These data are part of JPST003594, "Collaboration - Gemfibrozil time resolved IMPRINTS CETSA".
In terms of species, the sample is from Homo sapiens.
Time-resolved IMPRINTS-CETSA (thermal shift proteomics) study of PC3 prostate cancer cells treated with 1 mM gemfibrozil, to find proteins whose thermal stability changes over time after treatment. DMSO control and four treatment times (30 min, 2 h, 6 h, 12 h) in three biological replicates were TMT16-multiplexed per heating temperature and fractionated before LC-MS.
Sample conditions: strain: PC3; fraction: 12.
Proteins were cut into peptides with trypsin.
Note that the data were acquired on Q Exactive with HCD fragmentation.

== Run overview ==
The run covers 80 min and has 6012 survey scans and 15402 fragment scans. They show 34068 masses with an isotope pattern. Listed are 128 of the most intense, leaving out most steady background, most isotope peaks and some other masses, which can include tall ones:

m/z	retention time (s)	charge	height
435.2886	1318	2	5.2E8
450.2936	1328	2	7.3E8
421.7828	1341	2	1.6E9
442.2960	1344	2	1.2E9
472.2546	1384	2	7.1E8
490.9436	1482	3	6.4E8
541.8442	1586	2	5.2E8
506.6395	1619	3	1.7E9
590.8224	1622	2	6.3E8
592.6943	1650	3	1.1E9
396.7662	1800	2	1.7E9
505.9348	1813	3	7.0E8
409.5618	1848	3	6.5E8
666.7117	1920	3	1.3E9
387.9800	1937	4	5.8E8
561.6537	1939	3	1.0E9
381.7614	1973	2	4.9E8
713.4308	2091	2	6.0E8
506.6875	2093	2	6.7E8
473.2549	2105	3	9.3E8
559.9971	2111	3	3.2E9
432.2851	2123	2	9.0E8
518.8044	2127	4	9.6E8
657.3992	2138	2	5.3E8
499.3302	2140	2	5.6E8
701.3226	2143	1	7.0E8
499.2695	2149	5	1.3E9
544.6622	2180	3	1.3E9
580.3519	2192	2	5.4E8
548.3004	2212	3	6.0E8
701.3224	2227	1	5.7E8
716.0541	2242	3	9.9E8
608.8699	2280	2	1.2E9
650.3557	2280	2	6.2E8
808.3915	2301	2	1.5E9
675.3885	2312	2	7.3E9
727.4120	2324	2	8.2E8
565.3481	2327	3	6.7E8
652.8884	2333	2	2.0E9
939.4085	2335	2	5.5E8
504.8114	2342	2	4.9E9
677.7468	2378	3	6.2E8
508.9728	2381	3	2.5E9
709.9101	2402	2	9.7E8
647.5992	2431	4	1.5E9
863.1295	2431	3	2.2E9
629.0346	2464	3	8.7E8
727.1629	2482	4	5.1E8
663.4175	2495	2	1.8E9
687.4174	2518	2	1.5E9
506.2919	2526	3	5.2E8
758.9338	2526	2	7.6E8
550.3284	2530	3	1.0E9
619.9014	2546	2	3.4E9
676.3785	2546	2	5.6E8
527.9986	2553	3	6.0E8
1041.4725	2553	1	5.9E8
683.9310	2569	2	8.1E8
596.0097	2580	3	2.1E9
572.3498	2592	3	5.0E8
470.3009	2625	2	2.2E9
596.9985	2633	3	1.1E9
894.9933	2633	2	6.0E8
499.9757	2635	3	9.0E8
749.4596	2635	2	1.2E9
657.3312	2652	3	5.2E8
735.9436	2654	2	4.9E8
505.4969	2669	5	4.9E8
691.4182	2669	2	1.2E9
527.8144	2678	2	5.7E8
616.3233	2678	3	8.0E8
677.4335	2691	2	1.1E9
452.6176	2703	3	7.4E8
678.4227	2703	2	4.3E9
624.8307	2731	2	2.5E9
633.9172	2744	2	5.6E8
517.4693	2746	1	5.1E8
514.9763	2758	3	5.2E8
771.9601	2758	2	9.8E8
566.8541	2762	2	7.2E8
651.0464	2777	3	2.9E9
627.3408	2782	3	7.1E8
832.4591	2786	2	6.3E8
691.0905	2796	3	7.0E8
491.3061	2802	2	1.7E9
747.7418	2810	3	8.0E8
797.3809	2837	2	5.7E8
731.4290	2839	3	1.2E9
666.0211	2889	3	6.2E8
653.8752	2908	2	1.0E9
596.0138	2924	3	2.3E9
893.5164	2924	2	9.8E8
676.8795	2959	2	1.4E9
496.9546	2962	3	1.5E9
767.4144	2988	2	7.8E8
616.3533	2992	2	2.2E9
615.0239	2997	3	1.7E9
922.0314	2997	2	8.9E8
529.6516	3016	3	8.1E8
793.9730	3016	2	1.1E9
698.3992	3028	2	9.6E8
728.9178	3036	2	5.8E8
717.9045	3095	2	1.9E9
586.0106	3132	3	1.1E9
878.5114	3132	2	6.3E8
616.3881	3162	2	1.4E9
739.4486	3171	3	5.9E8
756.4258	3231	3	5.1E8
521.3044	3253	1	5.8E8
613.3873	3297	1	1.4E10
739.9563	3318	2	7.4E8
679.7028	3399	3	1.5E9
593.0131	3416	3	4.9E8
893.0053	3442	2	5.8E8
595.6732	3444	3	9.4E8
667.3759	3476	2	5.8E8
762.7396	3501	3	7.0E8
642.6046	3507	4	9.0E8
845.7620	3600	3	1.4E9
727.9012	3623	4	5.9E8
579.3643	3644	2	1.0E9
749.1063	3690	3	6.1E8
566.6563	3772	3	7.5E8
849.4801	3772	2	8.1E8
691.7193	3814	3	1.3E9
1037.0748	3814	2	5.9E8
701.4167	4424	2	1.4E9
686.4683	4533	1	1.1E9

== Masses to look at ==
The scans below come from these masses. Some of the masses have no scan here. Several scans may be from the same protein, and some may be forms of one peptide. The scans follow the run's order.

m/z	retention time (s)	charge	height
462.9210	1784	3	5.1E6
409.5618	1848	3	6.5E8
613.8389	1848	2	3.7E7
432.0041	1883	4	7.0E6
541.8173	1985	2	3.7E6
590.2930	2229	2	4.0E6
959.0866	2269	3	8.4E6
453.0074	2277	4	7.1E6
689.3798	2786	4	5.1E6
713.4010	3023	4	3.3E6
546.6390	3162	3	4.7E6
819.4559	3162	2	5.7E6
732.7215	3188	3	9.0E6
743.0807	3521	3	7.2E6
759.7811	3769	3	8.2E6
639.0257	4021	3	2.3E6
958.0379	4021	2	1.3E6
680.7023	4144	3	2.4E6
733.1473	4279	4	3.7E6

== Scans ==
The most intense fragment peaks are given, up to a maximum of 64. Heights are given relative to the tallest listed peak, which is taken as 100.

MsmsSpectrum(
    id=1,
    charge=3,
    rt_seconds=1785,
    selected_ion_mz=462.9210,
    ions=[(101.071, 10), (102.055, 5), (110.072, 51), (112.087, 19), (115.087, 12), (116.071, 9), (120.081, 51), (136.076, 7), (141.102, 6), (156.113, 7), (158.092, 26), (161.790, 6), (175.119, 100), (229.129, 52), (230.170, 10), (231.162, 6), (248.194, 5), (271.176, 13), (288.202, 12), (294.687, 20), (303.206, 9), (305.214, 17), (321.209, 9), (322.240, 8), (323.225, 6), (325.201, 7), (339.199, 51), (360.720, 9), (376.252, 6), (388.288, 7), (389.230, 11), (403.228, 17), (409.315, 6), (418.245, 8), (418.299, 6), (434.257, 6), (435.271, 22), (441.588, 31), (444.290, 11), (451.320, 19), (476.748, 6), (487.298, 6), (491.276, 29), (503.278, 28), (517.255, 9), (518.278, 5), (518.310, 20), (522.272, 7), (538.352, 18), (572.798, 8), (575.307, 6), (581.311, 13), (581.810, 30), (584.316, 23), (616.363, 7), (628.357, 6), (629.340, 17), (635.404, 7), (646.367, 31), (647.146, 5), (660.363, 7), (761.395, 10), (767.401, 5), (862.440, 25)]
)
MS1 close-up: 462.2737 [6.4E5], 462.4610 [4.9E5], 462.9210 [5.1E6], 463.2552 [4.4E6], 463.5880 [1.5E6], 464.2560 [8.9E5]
Assignment: (+304.21)-RTDQM(+15.99)FLR
Certainty: 99%
Matched peaks:
ion	m/z
y1	175.12
b3++	339.20
imm(F)	120.08
precursor-CH4SO+++	441.59
y5-CH4SO	646.37
y1-NH3	158.09
y7-CH4SO	862.44
y3	435.27
y4-CH4SO	518.31
imm(R-NH3)	112.09
b4++	403.23
whole tag	305.21
y2-NH3	271.18
y2	288.20
y6-CH4SO	761.40
imm(Q)	101.07
y3-NH3	418.25
b3-NH3	660.36
b5++	476.75
b1++	231.16

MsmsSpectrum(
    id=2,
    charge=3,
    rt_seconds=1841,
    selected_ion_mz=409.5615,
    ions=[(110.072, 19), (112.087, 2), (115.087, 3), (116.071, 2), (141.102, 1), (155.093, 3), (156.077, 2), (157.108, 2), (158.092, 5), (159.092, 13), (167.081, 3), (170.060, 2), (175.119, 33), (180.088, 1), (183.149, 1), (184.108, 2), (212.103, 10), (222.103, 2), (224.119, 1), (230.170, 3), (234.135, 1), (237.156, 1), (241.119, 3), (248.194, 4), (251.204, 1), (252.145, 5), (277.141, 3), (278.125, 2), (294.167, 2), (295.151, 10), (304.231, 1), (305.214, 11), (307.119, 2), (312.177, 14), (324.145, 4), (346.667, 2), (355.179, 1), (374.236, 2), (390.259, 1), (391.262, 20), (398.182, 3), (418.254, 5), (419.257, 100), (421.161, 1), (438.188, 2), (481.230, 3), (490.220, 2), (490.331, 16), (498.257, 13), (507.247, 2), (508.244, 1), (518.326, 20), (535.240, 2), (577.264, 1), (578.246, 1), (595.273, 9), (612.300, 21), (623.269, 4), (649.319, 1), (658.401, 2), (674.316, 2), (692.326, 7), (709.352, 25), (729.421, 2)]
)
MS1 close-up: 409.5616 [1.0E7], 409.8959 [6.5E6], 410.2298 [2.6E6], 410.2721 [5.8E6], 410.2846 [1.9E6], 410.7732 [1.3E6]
Assignment: (+304.21)-NVPNWHR
Certainty: 99%
Matched peaks:
ion	m/z
b1	419.26
y1	175.12
y5	709.35
y4	612.30
b2	518.33
a1	391.26
imm(H)	110.07
a2	490.33
y2	312.18
y3	498.26
imm(W)	159.09
whole tag	305.21
internal PN	212.10
y2-NH3	295.15
y4-NH3	595.27
y5-NH3	692.33
y1-NH3	158.09
internal WH	324.15
y3-NH3	481.23
y3-NH3++	241.12
internal PNW	398.18
imm(R-NH3)	112.09
b4	729.42
y2-H2O	294.17
internal PN-CO	184.11
internal NWH	438.19
internal PNWH	535.24
y1-H2O	157.11
y5-NH3++	346.67
y5++	355.18

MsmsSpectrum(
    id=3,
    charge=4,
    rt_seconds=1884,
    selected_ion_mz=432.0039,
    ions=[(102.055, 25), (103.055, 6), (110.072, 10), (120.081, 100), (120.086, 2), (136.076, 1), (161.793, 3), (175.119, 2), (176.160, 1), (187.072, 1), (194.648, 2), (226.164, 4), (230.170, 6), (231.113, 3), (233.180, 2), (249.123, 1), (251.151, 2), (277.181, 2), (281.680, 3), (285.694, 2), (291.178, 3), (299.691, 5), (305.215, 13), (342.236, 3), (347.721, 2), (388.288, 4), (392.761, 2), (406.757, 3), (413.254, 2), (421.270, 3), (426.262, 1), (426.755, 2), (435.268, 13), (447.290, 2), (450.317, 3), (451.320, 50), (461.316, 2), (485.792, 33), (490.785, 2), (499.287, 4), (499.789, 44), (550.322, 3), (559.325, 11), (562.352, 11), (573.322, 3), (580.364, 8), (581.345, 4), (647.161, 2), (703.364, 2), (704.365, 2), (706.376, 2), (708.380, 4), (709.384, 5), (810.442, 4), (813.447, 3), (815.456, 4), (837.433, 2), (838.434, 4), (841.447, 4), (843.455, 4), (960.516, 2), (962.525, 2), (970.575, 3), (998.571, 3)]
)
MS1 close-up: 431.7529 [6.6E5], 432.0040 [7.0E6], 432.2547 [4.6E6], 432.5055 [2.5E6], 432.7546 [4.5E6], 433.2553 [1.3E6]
Assignment: (+304.21)-RHLTGEFEK(+304.21)
Certainty: 99%
Matched peaks:
ion	m/z
imm(F)	120.08
y1	451.32
b6++	499.79
imm(E)	102.06
b5++	435.27
whole tag	305.22
y2-H2O	562.35
imm(H)	110.07
y2	580.36
b2++	299.69
y1++	226.16
b2-NH3	581.35
b6	998.57
b7++	573.32
b2-NH3++	291.18
a6	970.58
y2-H2O++	281.68
b4++	406.76
b5-NH3++	426.76
b1	461.32
internal HL	251.15
b3-NH3++	347.72
b6-H2O++	490.79
internal GE	187.07
b5-H2O++	426.26

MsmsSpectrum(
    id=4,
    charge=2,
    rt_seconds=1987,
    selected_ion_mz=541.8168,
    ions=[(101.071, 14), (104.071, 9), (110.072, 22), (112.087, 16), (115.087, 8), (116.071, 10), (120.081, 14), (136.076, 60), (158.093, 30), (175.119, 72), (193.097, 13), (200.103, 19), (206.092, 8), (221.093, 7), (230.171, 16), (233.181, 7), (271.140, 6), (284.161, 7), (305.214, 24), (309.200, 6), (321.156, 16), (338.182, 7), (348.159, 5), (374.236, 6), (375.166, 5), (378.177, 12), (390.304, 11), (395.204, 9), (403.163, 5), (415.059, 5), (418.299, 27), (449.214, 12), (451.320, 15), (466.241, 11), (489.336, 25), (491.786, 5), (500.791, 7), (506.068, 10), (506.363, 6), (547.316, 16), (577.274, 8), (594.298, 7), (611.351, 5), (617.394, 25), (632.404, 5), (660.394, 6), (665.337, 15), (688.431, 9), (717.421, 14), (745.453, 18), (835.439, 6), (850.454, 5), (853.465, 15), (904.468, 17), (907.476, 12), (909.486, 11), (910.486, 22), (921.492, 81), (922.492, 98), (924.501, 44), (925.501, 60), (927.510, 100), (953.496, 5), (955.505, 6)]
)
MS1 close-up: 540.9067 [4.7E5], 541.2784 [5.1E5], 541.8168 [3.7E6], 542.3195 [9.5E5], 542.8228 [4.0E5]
Assignment: (+304.21)-LAQAGYR
Certainty: 99%
Matched peaks:
ion	m/z
y1	175.12
imm(Y)	136.08
y1-NH3	158.09
b1	418.30
b3	617.39
b2	489.34
whole tag	305.21
b5	745.45
imm(R-NH3)	112.09
y2-NH3	321.16
y6	665.34
imm(Q)	101.07
y3-NH3	378.18
y4-NH3	449.21
y4	466.24
a1	390.30
y3	395.20
b4	688.43
y5-NH3	577.27
y2	338.18
y5	594.30
internal AQA	271.14

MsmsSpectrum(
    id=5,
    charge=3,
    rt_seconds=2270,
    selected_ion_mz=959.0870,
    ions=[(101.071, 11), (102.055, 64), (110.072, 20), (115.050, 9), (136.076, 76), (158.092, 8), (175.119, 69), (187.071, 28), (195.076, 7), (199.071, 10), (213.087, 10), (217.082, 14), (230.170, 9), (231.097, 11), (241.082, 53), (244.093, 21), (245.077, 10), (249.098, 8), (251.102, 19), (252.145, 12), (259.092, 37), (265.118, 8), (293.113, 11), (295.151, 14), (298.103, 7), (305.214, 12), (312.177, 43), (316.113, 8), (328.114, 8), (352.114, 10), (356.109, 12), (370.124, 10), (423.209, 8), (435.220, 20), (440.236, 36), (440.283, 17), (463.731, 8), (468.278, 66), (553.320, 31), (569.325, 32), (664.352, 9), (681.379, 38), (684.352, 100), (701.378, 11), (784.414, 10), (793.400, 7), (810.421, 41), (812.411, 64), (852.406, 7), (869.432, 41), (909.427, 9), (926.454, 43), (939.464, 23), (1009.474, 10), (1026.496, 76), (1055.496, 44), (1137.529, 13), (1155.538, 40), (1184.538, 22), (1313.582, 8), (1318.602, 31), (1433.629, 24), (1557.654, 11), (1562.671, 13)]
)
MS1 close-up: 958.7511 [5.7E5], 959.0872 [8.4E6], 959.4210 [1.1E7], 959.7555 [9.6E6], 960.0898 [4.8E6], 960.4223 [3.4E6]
Assignment: (+304.21)-YTDQGGEEEEDYESEEQLQHR
Certainty: 99%
Matched peaks:
ion	m/z
b3	684.35
imm(Y)	136.08
y8	1026.50
y1	175.12
b1	468.28
b4	812.41
imm(E)	102.06
internal EE-H2O	241.08
b7	1055.50
y2	312.18
b6	926.45
y6	810.42
b5	869.43
y9	1155.54
y5	681.38
internal EE	259.09
y3	440.24
b2	569.33
y4	553.32
y10	1318.60
internal GE	187.07
y11	1433.63
y7	939.46
b8	1184.54
internal DQ	244.09
imm(H)	110.07
a1	440.28
internal TD	217.08
y2-NH3	295.15
y9-H2O	1137.53
y12	1562.67
whole tag	305.21
internal EE-CO	231.10
internal YE	293.11
imm(Q)	101.07
b11	1557.65
internal ED	245.08
a4	784.41
internal TD-H2O	199.07
y8-NH3	1009.47
b6-NH3	909.43
y5-NH3	664.35
internal GG	115.05
internal YE-CO	265.12
b9	1313.58
y3-NH3	423.21
internal GEE	316.11
y1-NH3	158.09
internal GEE-H2O	298.10
b5-NH3	852.41
y6-NH3	793.40

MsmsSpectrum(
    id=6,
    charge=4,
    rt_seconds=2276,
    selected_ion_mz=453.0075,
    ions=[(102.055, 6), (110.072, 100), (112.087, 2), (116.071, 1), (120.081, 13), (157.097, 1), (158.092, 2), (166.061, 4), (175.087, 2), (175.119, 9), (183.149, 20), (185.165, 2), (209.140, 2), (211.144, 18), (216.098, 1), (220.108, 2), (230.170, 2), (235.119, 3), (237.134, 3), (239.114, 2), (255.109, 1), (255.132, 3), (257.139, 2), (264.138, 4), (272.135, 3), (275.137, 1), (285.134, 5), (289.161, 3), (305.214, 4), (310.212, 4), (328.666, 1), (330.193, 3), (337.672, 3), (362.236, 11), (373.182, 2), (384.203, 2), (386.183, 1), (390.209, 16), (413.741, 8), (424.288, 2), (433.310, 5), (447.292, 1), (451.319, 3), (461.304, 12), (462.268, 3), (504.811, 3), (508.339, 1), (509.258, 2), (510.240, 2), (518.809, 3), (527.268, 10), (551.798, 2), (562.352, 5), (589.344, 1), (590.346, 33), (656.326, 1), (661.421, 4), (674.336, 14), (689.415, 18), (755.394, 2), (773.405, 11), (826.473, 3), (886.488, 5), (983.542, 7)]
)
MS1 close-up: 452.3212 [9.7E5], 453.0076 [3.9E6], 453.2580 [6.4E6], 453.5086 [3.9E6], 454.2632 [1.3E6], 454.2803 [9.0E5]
Assignment: (+304.21)-GVEVHPLVFHTNR
Certainty: 99%
Matched peaks:
ion	m/z
imm(H)	110.07
b3	590.35
internal PL-CO	183.15
internal PL	211.14
b4	689.42
y3	390.21
y5	674.34
imm(F)	120.08
b2	461.30
y6	773.41
b1	362.24
y4	527.27
y1	175.12
b5++	413.74
y8	983.54
imm(E)	102.06
a3	562.35
y7	886.49
internal FH	285.13
a2	433.31
a4	661.42
whole tag	305.21
internal PLV	310.21
y4++	264.14
y2	289.16
internal HP	235.12
y4-H2O++	255.13
b6++	462.27
y5++	337.67
internal VH	237.13
b5	826.47
y2-NH3	272.14
b7++	518.81
y1-NH3	158.09
y4-H2O	509.26
internal HT	239.11
y4-NH3	510.24
internal VH-CO	209.14
y9-H2O++	551.80
imm(R-NH3)	112.09
y6-H2O	755.39
y3-NH3	373.18
internal FH-CO	257.14
internal VFH	384.20
y5-H2O	656.33
internal FHT	386.18
y5-H2O++	328.67
internal TN	216.10

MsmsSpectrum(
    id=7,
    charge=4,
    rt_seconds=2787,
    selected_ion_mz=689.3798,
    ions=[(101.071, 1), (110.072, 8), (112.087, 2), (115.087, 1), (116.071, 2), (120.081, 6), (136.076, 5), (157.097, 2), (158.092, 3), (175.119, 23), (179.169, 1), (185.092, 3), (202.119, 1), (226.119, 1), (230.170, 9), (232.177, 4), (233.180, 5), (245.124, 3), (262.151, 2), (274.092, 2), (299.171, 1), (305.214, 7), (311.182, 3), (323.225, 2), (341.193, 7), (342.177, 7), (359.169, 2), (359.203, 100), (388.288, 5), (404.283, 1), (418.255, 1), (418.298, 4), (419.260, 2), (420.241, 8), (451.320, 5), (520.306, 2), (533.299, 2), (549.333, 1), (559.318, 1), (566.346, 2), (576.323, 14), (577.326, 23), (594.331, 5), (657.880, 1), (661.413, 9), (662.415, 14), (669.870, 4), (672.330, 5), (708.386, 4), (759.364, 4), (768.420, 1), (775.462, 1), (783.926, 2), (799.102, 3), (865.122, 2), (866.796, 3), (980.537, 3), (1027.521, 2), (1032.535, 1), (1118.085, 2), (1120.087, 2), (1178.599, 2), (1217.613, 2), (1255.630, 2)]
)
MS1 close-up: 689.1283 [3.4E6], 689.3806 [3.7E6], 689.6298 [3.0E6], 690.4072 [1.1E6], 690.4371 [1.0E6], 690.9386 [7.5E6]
Assignment: (+304.21)-DGK(+304.21)YDLDFK(+304.21)SPTDPSR picked at isotope +1
Certainty: 99%
Matched peaks:
ion	m/z
y3	359.20
y1	175.12
b1	420.24
whole tag	305.21
y3-NH3	342.18
y3-H2O	341.19
imm(F)	120.08
b5++	594.33
imm(Y)	136.08
y6	672.33
b7++	708.39
y7	759.36
y9++	669.87
b13+++	799.10
y2-NH3	245.12
y1-NH3	158.09
internal SP	185.09
y11++	783.93
imm(R-NH3)	112.09
y2	262.15
internal SP-CO	157.10
internal GK(+304.21)YD	768.42

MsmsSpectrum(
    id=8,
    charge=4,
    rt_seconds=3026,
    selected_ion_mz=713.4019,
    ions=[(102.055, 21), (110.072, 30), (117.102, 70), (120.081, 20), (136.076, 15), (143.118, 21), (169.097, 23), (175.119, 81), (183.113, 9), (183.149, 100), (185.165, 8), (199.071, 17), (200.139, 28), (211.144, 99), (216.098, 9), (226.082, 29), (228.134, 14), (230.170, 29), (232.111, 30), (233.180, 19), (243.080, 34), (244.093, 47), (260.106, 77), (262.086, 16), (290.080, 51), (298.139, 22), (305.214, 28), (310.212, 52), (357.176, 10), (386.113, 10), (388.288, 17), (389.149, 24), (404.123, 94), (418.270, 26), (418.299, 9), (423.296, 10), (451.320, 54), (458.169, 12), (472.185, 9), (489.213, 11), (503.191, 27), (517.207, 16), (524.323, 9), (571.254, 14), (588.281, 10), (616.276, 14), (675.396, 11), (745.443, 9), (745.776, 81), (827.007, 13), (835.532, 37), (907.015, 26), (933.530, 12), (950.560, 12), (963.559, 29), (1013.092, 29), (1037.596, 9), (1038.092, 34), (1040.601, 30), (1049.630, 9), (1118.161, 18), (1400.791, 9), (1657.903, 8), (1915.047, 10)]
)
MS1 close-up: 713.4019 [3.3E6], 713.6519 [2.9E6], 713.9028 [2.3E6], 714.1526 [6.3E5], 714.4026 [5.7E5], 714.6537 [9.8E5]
Assignment: VC(+57.02)ENIPIVLC(+57.02)GNK(+304.21)VDIK(+304.21)DR
Certainty: 99%
Matched peaks:
ion	m/z
internal C(+57.02)EN	404.12
y1	175.12
y14+++	745.78
b2	260.11
internal PIV	310.21
y4	835.53
a2	232.11
y12++	1013.09
y11++	963.56
whole tag	305.21
b4	503.19
y10++	907.02
y4++	418.27
b3	389.15
imm(E)	102.06
y14++	1118.16
internal C(+57.02)ENI	517.21
b5	616.28
y9++	827.01
y5	950.56
y5-NH3	933.53
internal IPIV	423.30
internal ENI	357.18
internal C(+57.02)EN-H2O	386.11
a5	588.28
y6	1049.63

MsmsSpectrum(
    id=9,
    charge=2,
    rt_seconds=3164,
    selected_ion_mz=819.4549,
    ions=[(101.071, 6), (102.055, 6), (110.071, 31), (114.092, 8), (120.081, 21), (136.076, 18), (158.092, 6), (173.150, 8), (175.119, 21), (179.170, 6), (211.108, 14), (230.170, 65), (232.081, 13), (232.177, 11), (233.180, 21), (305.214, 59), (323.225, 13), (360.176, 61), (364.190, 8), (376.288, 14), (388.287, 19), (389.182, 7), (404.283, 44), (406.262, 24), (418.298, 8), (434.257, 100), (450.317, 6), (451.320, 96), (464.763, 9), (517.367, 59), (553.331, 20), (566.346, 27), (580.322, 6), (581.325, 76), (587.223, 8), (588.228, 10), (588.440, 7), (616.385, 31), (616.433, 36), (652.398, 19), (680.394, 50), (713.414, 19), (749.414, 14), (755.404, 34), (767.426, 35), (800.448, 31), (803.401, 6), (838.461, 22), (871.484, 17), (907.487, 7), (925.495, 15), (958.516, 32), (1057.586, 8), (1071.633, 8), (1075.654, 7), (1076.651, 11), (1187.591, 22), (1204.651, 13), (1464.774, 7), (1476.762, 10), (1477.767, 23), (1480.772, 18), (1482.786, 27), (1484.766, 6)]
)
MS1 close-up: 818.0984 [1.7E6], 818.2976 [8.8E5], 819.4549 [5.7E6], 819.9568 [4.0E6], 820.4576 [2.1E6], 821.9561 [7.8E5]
Assignment: (+304.21)-EFVSASFDK(+304.21)
Certainty: 99%
Matched peaks:
ion	m/z
b1	434.26
y1	451.32
b2	581.33
whole tag	305.21
b3	680.39
b4	767.43
y6	958.52
y4	800.45
y2	566.35
a1	406.26
b5	838.46
b8	1187.59
imm(F)	120.08
a2	553.33
y3	713.41
a3	652.40
y5	871.48
b6	925.50
b4-H2O	749.41
y8	1204.65
y7	1057.59
b6-H2O	907.49
imm(E)	102.06

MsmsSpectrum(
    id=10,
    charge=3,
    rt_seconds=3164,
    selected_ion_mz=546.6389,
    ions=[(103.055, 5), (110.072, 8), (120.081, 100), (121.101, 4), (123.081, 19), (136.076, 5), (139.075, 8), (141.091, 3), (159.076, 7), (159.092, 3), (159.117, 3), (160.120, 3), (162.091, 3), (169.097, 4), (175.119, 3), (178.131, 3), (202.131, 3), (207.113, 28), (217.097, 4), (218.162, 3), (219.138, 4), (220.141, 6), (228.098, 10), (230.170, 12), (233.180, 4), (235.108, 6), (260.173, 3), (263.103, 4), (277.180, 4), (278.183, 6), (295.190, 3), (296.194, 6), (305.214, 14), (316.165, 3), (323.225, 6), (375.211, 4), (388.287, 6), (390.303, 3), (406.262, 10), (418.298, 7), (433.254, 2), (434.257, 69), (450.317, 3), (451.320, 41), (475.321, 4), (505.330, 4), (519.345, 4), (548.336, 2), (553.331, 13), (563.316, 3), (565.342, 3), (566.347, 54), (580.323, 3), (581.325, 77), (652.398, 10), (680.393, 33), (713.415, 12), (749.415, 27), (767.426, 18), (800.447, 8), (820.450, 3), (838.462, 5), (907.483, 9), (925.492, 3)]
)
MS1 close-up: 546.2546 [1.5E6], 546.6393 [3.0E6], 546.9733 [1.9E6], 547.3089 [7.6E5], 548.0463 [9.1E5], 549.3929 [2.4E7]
Same neutral mass as scan 9, in a different charge state and at about the same time. The peaks in common include that scan's b3, b4, b5, b6, y1, y2, y3 and y4.
Assignment: (+304.21)-EFVSASFDK(+304.21)
Certainty: 99%
Matched peaks:
ion	m/z
imm(F)	120.08
b2	581.33
b1	434.26
y2	566.35
y1	451.32
b3	680.39
internal SF-CO	207.11
b4-H2O	749.42
b4	767.43
whole tag	305.21
a2	553.33
y3	713.42
a3	652.40
a1	406.26
b6-H2O	907.48
y4	800.45
internal SA	159.08
internal SF	235.11
b5	838.46
internal FD	263.10
internal SF-H2O	217.10
b2-H2O	563.32
b6	925.49
b5-H2O	820.45
y2-H2O	548.34

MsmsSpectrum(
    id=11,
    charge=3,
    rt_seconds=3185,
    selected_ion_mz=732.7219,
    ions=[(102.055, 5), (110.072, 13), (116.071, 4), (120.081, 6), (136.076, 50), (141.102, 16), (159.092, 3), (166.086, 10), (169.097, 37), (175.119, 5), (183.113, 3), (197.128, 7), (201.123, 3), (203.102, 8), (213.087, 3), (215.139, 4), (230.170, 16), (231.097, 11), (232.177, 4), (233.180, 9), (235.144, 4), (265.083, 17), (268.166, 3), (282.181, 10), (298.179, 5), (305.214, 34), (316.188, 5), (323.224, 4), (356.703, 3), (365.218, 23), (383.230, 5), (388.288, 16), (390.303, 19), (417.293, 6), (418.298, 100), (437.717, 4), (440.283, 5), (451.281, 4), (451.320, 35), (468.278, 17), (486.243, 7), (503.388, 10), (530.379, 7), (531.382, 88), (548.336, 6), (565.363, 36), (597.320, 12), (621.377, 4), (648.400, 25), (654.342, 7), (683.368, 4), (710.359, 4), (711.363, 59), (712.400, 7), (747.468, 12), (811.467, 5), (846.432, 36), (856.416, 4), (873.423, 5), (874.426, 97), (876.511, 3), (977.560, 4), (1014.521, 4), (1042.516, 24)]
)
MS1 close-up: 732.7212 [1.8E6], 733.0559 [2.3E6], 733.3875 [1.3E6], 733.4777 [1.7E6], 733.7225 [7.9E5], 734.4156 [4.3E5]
Assignment: (+304.21)-YEGGYPALTEVM(+15.99)NK(+304.21)
Certainty: 99%
Matched peaks:
ion	m/z
b5	874.43
b4	711.36
imm(Y)	136.08
a5	846.43
y2	565.36
y1	451.32
whole tag	305.21
y3-CH4SO	648.40
b7	1042.52
b1	468.28
b2	597.32
y4-CH4SO	747.47
internal PAL	282.18
y3	712.40
b3	654.34
y2-NH3	548.34
internal PALT	383.23
y4	811.47
a1	440.28
imm(E)	102.06
a7	1014.52
y6-CH4SO	977.56
b5-H2O	856.42
a4	683.37
y3++	356.70
y5-CH4SO	876.51

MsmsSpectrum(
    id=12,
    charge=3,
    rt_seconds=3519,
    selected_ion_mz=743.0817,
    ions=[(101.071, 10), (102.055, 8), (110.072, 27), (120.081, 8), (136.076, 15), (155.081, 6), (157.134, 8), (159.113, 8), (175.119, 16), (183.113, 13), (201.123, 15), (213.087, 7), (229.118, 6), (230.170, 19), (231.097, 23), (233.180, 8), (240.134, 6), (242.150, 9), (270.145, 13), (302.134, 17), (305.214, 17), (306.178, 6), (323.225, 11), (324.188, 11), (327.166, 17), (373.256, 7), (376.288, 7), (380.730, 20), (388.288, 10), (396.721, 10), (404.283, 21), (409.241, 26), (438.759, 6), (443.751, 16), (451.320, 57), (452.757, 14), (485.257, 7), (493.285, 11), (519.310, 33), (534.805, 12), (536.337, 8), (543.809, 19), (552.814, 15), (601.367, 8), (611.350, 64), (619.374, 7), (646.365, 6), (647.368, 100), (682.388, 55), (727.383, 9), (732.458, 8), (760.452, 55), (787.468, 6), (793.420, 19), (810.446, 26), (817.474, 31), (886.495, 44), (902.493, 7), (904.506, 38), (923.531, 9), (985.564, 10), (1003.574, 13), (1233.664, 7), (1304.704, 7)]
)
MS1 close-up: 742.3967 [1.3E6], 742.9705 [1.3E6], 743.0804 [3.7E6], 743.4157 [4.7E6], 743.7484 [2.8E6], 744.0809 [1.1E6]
Assignment: (+304.21)-VN(+0.98)QIGSVTEAIQAC(+57.02)K(+304.21)
Certainty: 99%
Matched peaks:
ion	m/z
b3	647.37
y2	611.35
y1	451.32
y3	682.39
b4	760.45
b6-H2O	886.50
b6	904.51
b2	519.31
b5	817.47
y4	810.45
internal TE	231.10
b1	404.28
y4-NH3	793.42
whole tag	305.21
internal TEA	302.13
internal VT	201.12
internal VT-H2O	183.11
b7	1003.57
imm(Q)	101.07
b7-H2O	985.56
internal QI	242.15
y5	923.53
imm(E)	102.06
a4	732.46
internal TE-H2O	213.09
b9	1233.66
b10	1304.70
a1	376.29
a3	619.37
y2++	306.18

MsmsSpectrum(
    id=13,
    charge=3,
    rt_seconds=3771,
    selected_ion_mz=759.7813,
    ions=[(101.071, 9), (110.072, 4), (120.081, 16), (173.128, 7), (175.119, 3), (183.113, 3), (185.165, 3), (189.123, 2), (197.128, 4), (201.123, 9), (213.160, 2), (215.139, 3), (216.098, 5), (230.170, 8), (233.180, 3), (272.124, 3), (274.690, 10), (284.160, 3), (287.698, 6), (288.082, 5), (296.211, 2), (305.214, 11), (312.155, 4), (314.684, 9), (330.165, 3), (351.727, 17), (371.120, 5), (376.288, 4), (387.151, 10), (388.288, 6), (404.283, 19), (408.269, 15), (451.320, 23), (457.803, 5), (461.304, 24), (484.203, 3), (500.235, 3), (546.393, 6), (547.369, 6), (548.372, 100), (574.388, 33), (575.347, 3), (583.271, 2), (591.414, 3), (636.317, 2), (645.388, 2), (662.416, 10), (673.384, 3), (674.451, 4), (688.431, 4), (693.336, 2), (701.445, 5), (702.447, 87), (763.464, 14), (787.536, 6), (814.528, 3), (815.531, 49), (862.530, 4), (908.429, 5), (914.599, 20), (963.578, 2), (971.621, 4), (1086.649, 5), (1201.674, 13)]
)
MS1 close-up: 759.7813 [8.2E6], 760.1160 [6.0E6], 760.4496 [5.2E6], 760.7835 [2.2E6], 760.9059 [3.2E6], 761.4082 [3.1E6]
Assignment: (+304.21)-VGIQIVGDDLTVTNPK(+304.21)
Certainty: 99%
Matched peaks:
ion	m/z
y2	548.37
b4	702.45
b5	815.53
b3	574.39
b2	461.30
y1	451.32
b6	914.60
b1	404.28
y4	763.46
b9	1201.67
whole tag	305.21
y2++	274.69
y3	662.42
internal VGDD	387.15
internal TV	201.12
imm(Q)	101.07
internal TV-CO	173.13
a3	546.39
a5	787.54
internal GDD	288.08
b8	1086.65
internal TN	216.10
a1	376.29
internal LT-H2O	197.13
a4	674.45
y5	862.53
internal DLT-H2O	312.16
b7	971.62
internal VGD	272.12
internal TV-H2O	183.11
internal IV-CO	185.17
internal LT	215.14
internal DLT	330.17
internal IV	213.16
y3-NH3	645.39
y6	963.58

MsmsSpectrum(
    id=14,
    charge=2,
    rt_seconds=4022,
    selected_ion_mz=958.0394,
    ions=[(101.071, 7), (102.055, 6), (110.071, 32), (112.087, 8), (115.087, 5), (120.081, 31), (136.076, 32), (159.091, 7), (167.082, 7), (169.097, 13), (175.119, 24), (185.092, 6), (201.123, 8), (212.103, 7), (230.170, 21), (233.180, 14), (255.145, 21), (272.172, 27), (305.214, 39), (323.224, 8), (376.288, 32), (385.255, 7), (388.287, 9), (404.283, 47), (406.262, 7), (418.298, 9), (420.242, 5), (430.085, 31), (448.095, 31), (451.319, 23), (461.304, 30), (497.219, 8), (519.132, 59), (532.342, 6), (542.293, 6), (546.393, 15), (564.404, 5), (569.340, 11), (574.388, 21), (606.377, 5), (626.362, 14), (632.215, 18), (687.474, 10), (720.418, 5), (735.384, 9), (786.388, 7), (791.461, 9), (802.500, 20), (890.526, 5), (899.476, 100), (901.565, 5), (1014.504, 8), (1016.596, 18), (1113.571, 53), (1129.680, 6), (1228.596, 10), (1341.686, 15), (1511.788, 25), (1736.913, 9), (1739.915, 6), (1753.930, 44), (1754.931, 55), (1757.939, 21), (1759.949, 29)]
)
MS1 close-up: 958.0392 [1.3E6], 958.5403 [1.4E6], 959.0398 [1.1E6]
Assignment: (+304.21)-VGILDVDLC(+57.02)GPSIPR
Certainty: 99%
Matched peaks:
ion	m/z
y8	899.48
y10	1113.57
b1	404.28
whole tag	305.21
a1	376.29
b2	461.30
y2	272.17
y14	1511.79
y1	175.12
b3	574.39
y2-NH3	255.15
b5	802.50
b7	1016.60
y12	1341.69
a3	546.39
y6	626.36
y5	569.34
b4	687.47
y11	1228.60
internal SI	201.12
imm(R-NH3)	112.09
y9	1014.50
y7	786.39
internal PS-H2O	167.08
y3	385.26
b8	1129.68
internal PS	185.09
b6	901.57

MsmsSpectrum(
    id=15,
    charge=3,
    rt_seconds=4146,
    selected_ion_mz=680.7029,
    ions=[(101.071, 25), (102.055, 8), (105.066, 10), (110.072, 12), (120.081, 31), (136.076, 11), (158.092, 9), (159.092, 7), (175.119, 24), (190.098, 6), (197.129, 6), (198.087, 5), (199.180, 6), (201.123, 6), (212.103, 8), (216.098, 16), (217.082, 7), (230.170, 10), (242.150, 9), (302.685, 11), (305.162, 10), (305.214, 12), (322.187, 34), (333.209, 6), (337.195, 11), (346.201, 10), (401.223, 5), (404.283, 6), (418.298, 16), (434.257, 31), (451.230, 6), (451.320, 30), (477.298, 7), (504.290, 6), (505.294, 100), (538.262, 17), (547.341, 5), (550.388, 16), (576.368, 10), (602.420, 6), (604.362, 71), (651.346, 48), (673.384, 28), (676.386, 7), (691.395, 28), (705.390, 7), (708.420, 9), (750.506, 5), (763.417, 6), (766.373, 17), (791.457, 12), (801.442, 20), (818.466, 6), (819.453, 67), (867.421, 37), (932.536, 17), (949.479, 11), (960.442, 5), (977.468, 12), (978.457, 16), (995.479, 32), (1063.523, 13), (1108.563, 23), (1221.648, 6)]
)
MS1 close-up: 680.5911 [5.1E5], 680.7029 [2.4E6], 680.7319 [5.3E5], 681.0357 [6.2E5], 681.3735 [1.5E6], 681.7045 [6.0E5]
Assignment: (+304.21)-EAVSQLLQTDLSEFR
Certainty: 99%
Matched peaks:
ion	m/z
b2	505.29
b3	604.36
b5	819.45
y5	651.35
y7	867.42
y2	322.19
y8	995.48
b1	434.26
imm(F)	120.08
b4-H2O	673.38
b4	691.40
imm(Q)	101.07
y1	175.12
y9	1108.56
b5-H2O	801.44
b6	932.54
y6	766.37
y4	538.26
internal SQ	216.10
y8-NH3	978.46
y8-H2O	977.47
a5	791.46
whole tag	305.21
y2-NH3	305.16
a3	576.37
y1-NH3	158.09
internal QL	242.15
imm(E)	102.06
a2	477.30
internal TD	217.08
internal LS	201.12
y10	1221.65
y3	451.23
internal SQ-H2O	198.09

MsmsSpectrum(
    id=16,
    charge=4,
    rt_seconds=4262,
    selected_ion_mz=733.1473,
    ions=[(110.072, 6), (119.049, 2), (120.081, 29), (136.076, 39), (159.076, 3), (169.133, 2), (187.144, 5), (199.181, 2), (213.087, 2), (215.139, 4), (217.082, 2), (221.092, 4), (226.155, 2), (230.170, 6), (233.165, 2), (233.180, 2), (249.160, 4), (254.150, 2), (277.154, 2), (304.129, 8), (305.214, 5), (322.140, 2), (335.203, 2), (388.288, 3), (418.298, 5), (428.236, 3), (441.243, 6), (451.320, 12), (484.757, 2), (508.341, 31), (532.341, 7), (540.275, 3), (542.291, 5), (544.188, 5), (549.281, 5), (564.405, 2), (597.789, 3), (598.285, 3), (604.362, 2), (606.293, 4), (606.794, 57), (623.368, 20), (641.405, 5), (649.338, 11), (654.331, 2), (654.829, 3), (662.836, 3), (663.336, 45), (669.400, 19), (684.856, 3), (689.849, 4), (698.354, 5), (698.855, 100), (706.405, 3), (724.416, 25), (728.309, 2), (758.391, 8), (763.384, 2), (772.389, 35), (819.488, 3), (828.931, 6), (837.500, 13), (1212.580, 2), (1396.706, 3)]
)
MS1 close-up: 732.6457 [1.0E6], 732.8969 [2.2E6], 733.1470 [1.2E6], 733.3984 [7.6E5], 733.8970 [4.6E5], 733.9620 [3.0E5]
Assignment: (+304.21)-INHPDSEDLAFLYGTILTDGK(+304.21) picked at isotope +2
Certainty: 99%
Matched peaks:
ion	m/z
b10++	698.86
b8++	606.79
b9++	663.34
imm(Y)	136.08
b11++	772.39
y2	508.34
imm(F)	120.08
y4	724.42
y3	623.37
b3	669.40
y5	837.50
y1	451.32
internal YGT-H2O	304.13
b2	532.34
imm(H)	110.07
b5++	441.24
b12++	828.93
internal PDSED	544.19
b7++	549.28
b1	418.30
a3	641.41
internal TI-CO	187.14
whole tag	305.21
b10-H2O++	689.85
internal TI	215.14
internal YG	221.09
internal LY-CO	249.16
b8-NH3++	598.29
b8-H2O++	597.79
b7-H2O++	540.28
b9-NH3++	654.83
y4-H2O	706.41
y5-H2O	819.49
internal GT	159.08
b10	1396.71
b6++	484.76
b9-H2O++	654.33
internal YGT	322.14
b11-H2O++	763.38
b8	1212.58
internal PD	213.09
internal LY	277.15
b3++	335.20
internal SE	217.08

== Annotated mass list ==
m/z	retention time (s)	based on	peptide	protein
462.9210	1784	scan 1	(+304.21)-RTDQM(+15.99)FLR	PPM1F
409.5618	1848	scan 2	(+304.21)-NVPNWHR	RAN
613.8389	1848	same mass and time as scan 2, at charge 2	(+304.21)-NVPNWHR	RAN
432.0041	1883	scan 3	(+304.21)-RHLTGEFEK(+304.21)	RAN
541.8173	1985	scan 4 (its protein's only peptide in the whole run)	(+304.21)-LAQAGYR	EPHX2 (or a close relative) (rests on one peptide)
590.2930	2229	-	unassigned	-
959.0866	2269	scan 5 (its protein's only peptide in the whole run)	(+304.21)-YTDQGGEEEEDYESEEQLQHR	COQ9 (rests on one peptide)
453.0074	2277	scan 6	(+304.21)-GVEVHPLVFHTNR	RAN
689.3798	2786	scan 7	(+304.21)-DGK(+304.21)YDLDFK(+304.21)SPTDPSR picked at isotope +1	ENO2
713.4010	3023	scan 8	VC(+57.02)ENIPIVLC(+57.02)GNK(+304.21)VDIK(+304.21)DR	RAN
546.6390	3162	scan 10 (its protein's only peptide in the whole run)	(+304.21)-EFVSASFDK(+304.21)	DCAF13 (rests on one peptide)
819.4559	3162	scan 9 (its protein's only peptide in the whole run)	(+304.21)-EFVSASFDK(+304.21)	DCAF13 (rests on one peptide)
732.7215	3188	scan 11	(+304.21)-YEGGYPALTEVM(+15.99)NK(+304.21)	NIPSNAP2
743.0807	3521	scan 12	(+304.21)-VN(+0.98)QIGSVTEAIQAC(+57.02)K(+304.21)	ENO2
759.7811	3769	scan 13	(+304.21)-VGIQIVGDDLTVTNPK(+304.21)	ENO2
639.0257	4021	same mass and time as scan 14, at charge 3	(+304.21)-VGILDVDLC(+57.02)GPSIPR	NUBP2
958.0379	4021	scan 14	(+304.21)-VGILDVDLC(+57.02)GPSIPR	NUBP2
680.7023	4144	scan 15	(+304.21)-EAVSQLLQTDLSEFR	PPM1F
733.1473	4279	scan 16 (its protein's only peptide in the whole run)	(+304.21)-INHPDSEDLAFLYGTILTDGK(+304.21) picked at isotope +2	L3HYPDH (rests on one peptide)

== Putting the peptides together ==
- Scans 1 and 15: 2 peptides of Protein phosphatase 1F (PPM1F, P49593). These scans cover residues 82-96 and 237-244 of its 454 residues.
- Scans 2, 3, 6 and 8: 4 peptides of GTP-binding nuclear protein Ran (RAN, P62826). These scans cover residues 29-37, 44-56, 100-106 and 111-129 of its 216 residues.
- Scans 7, 12 and 13: 3 peptides of Gamma-enolase (ENO2, P09104). These scans cover residues 254-269, 311-326 and 344-358 of its 434 residues.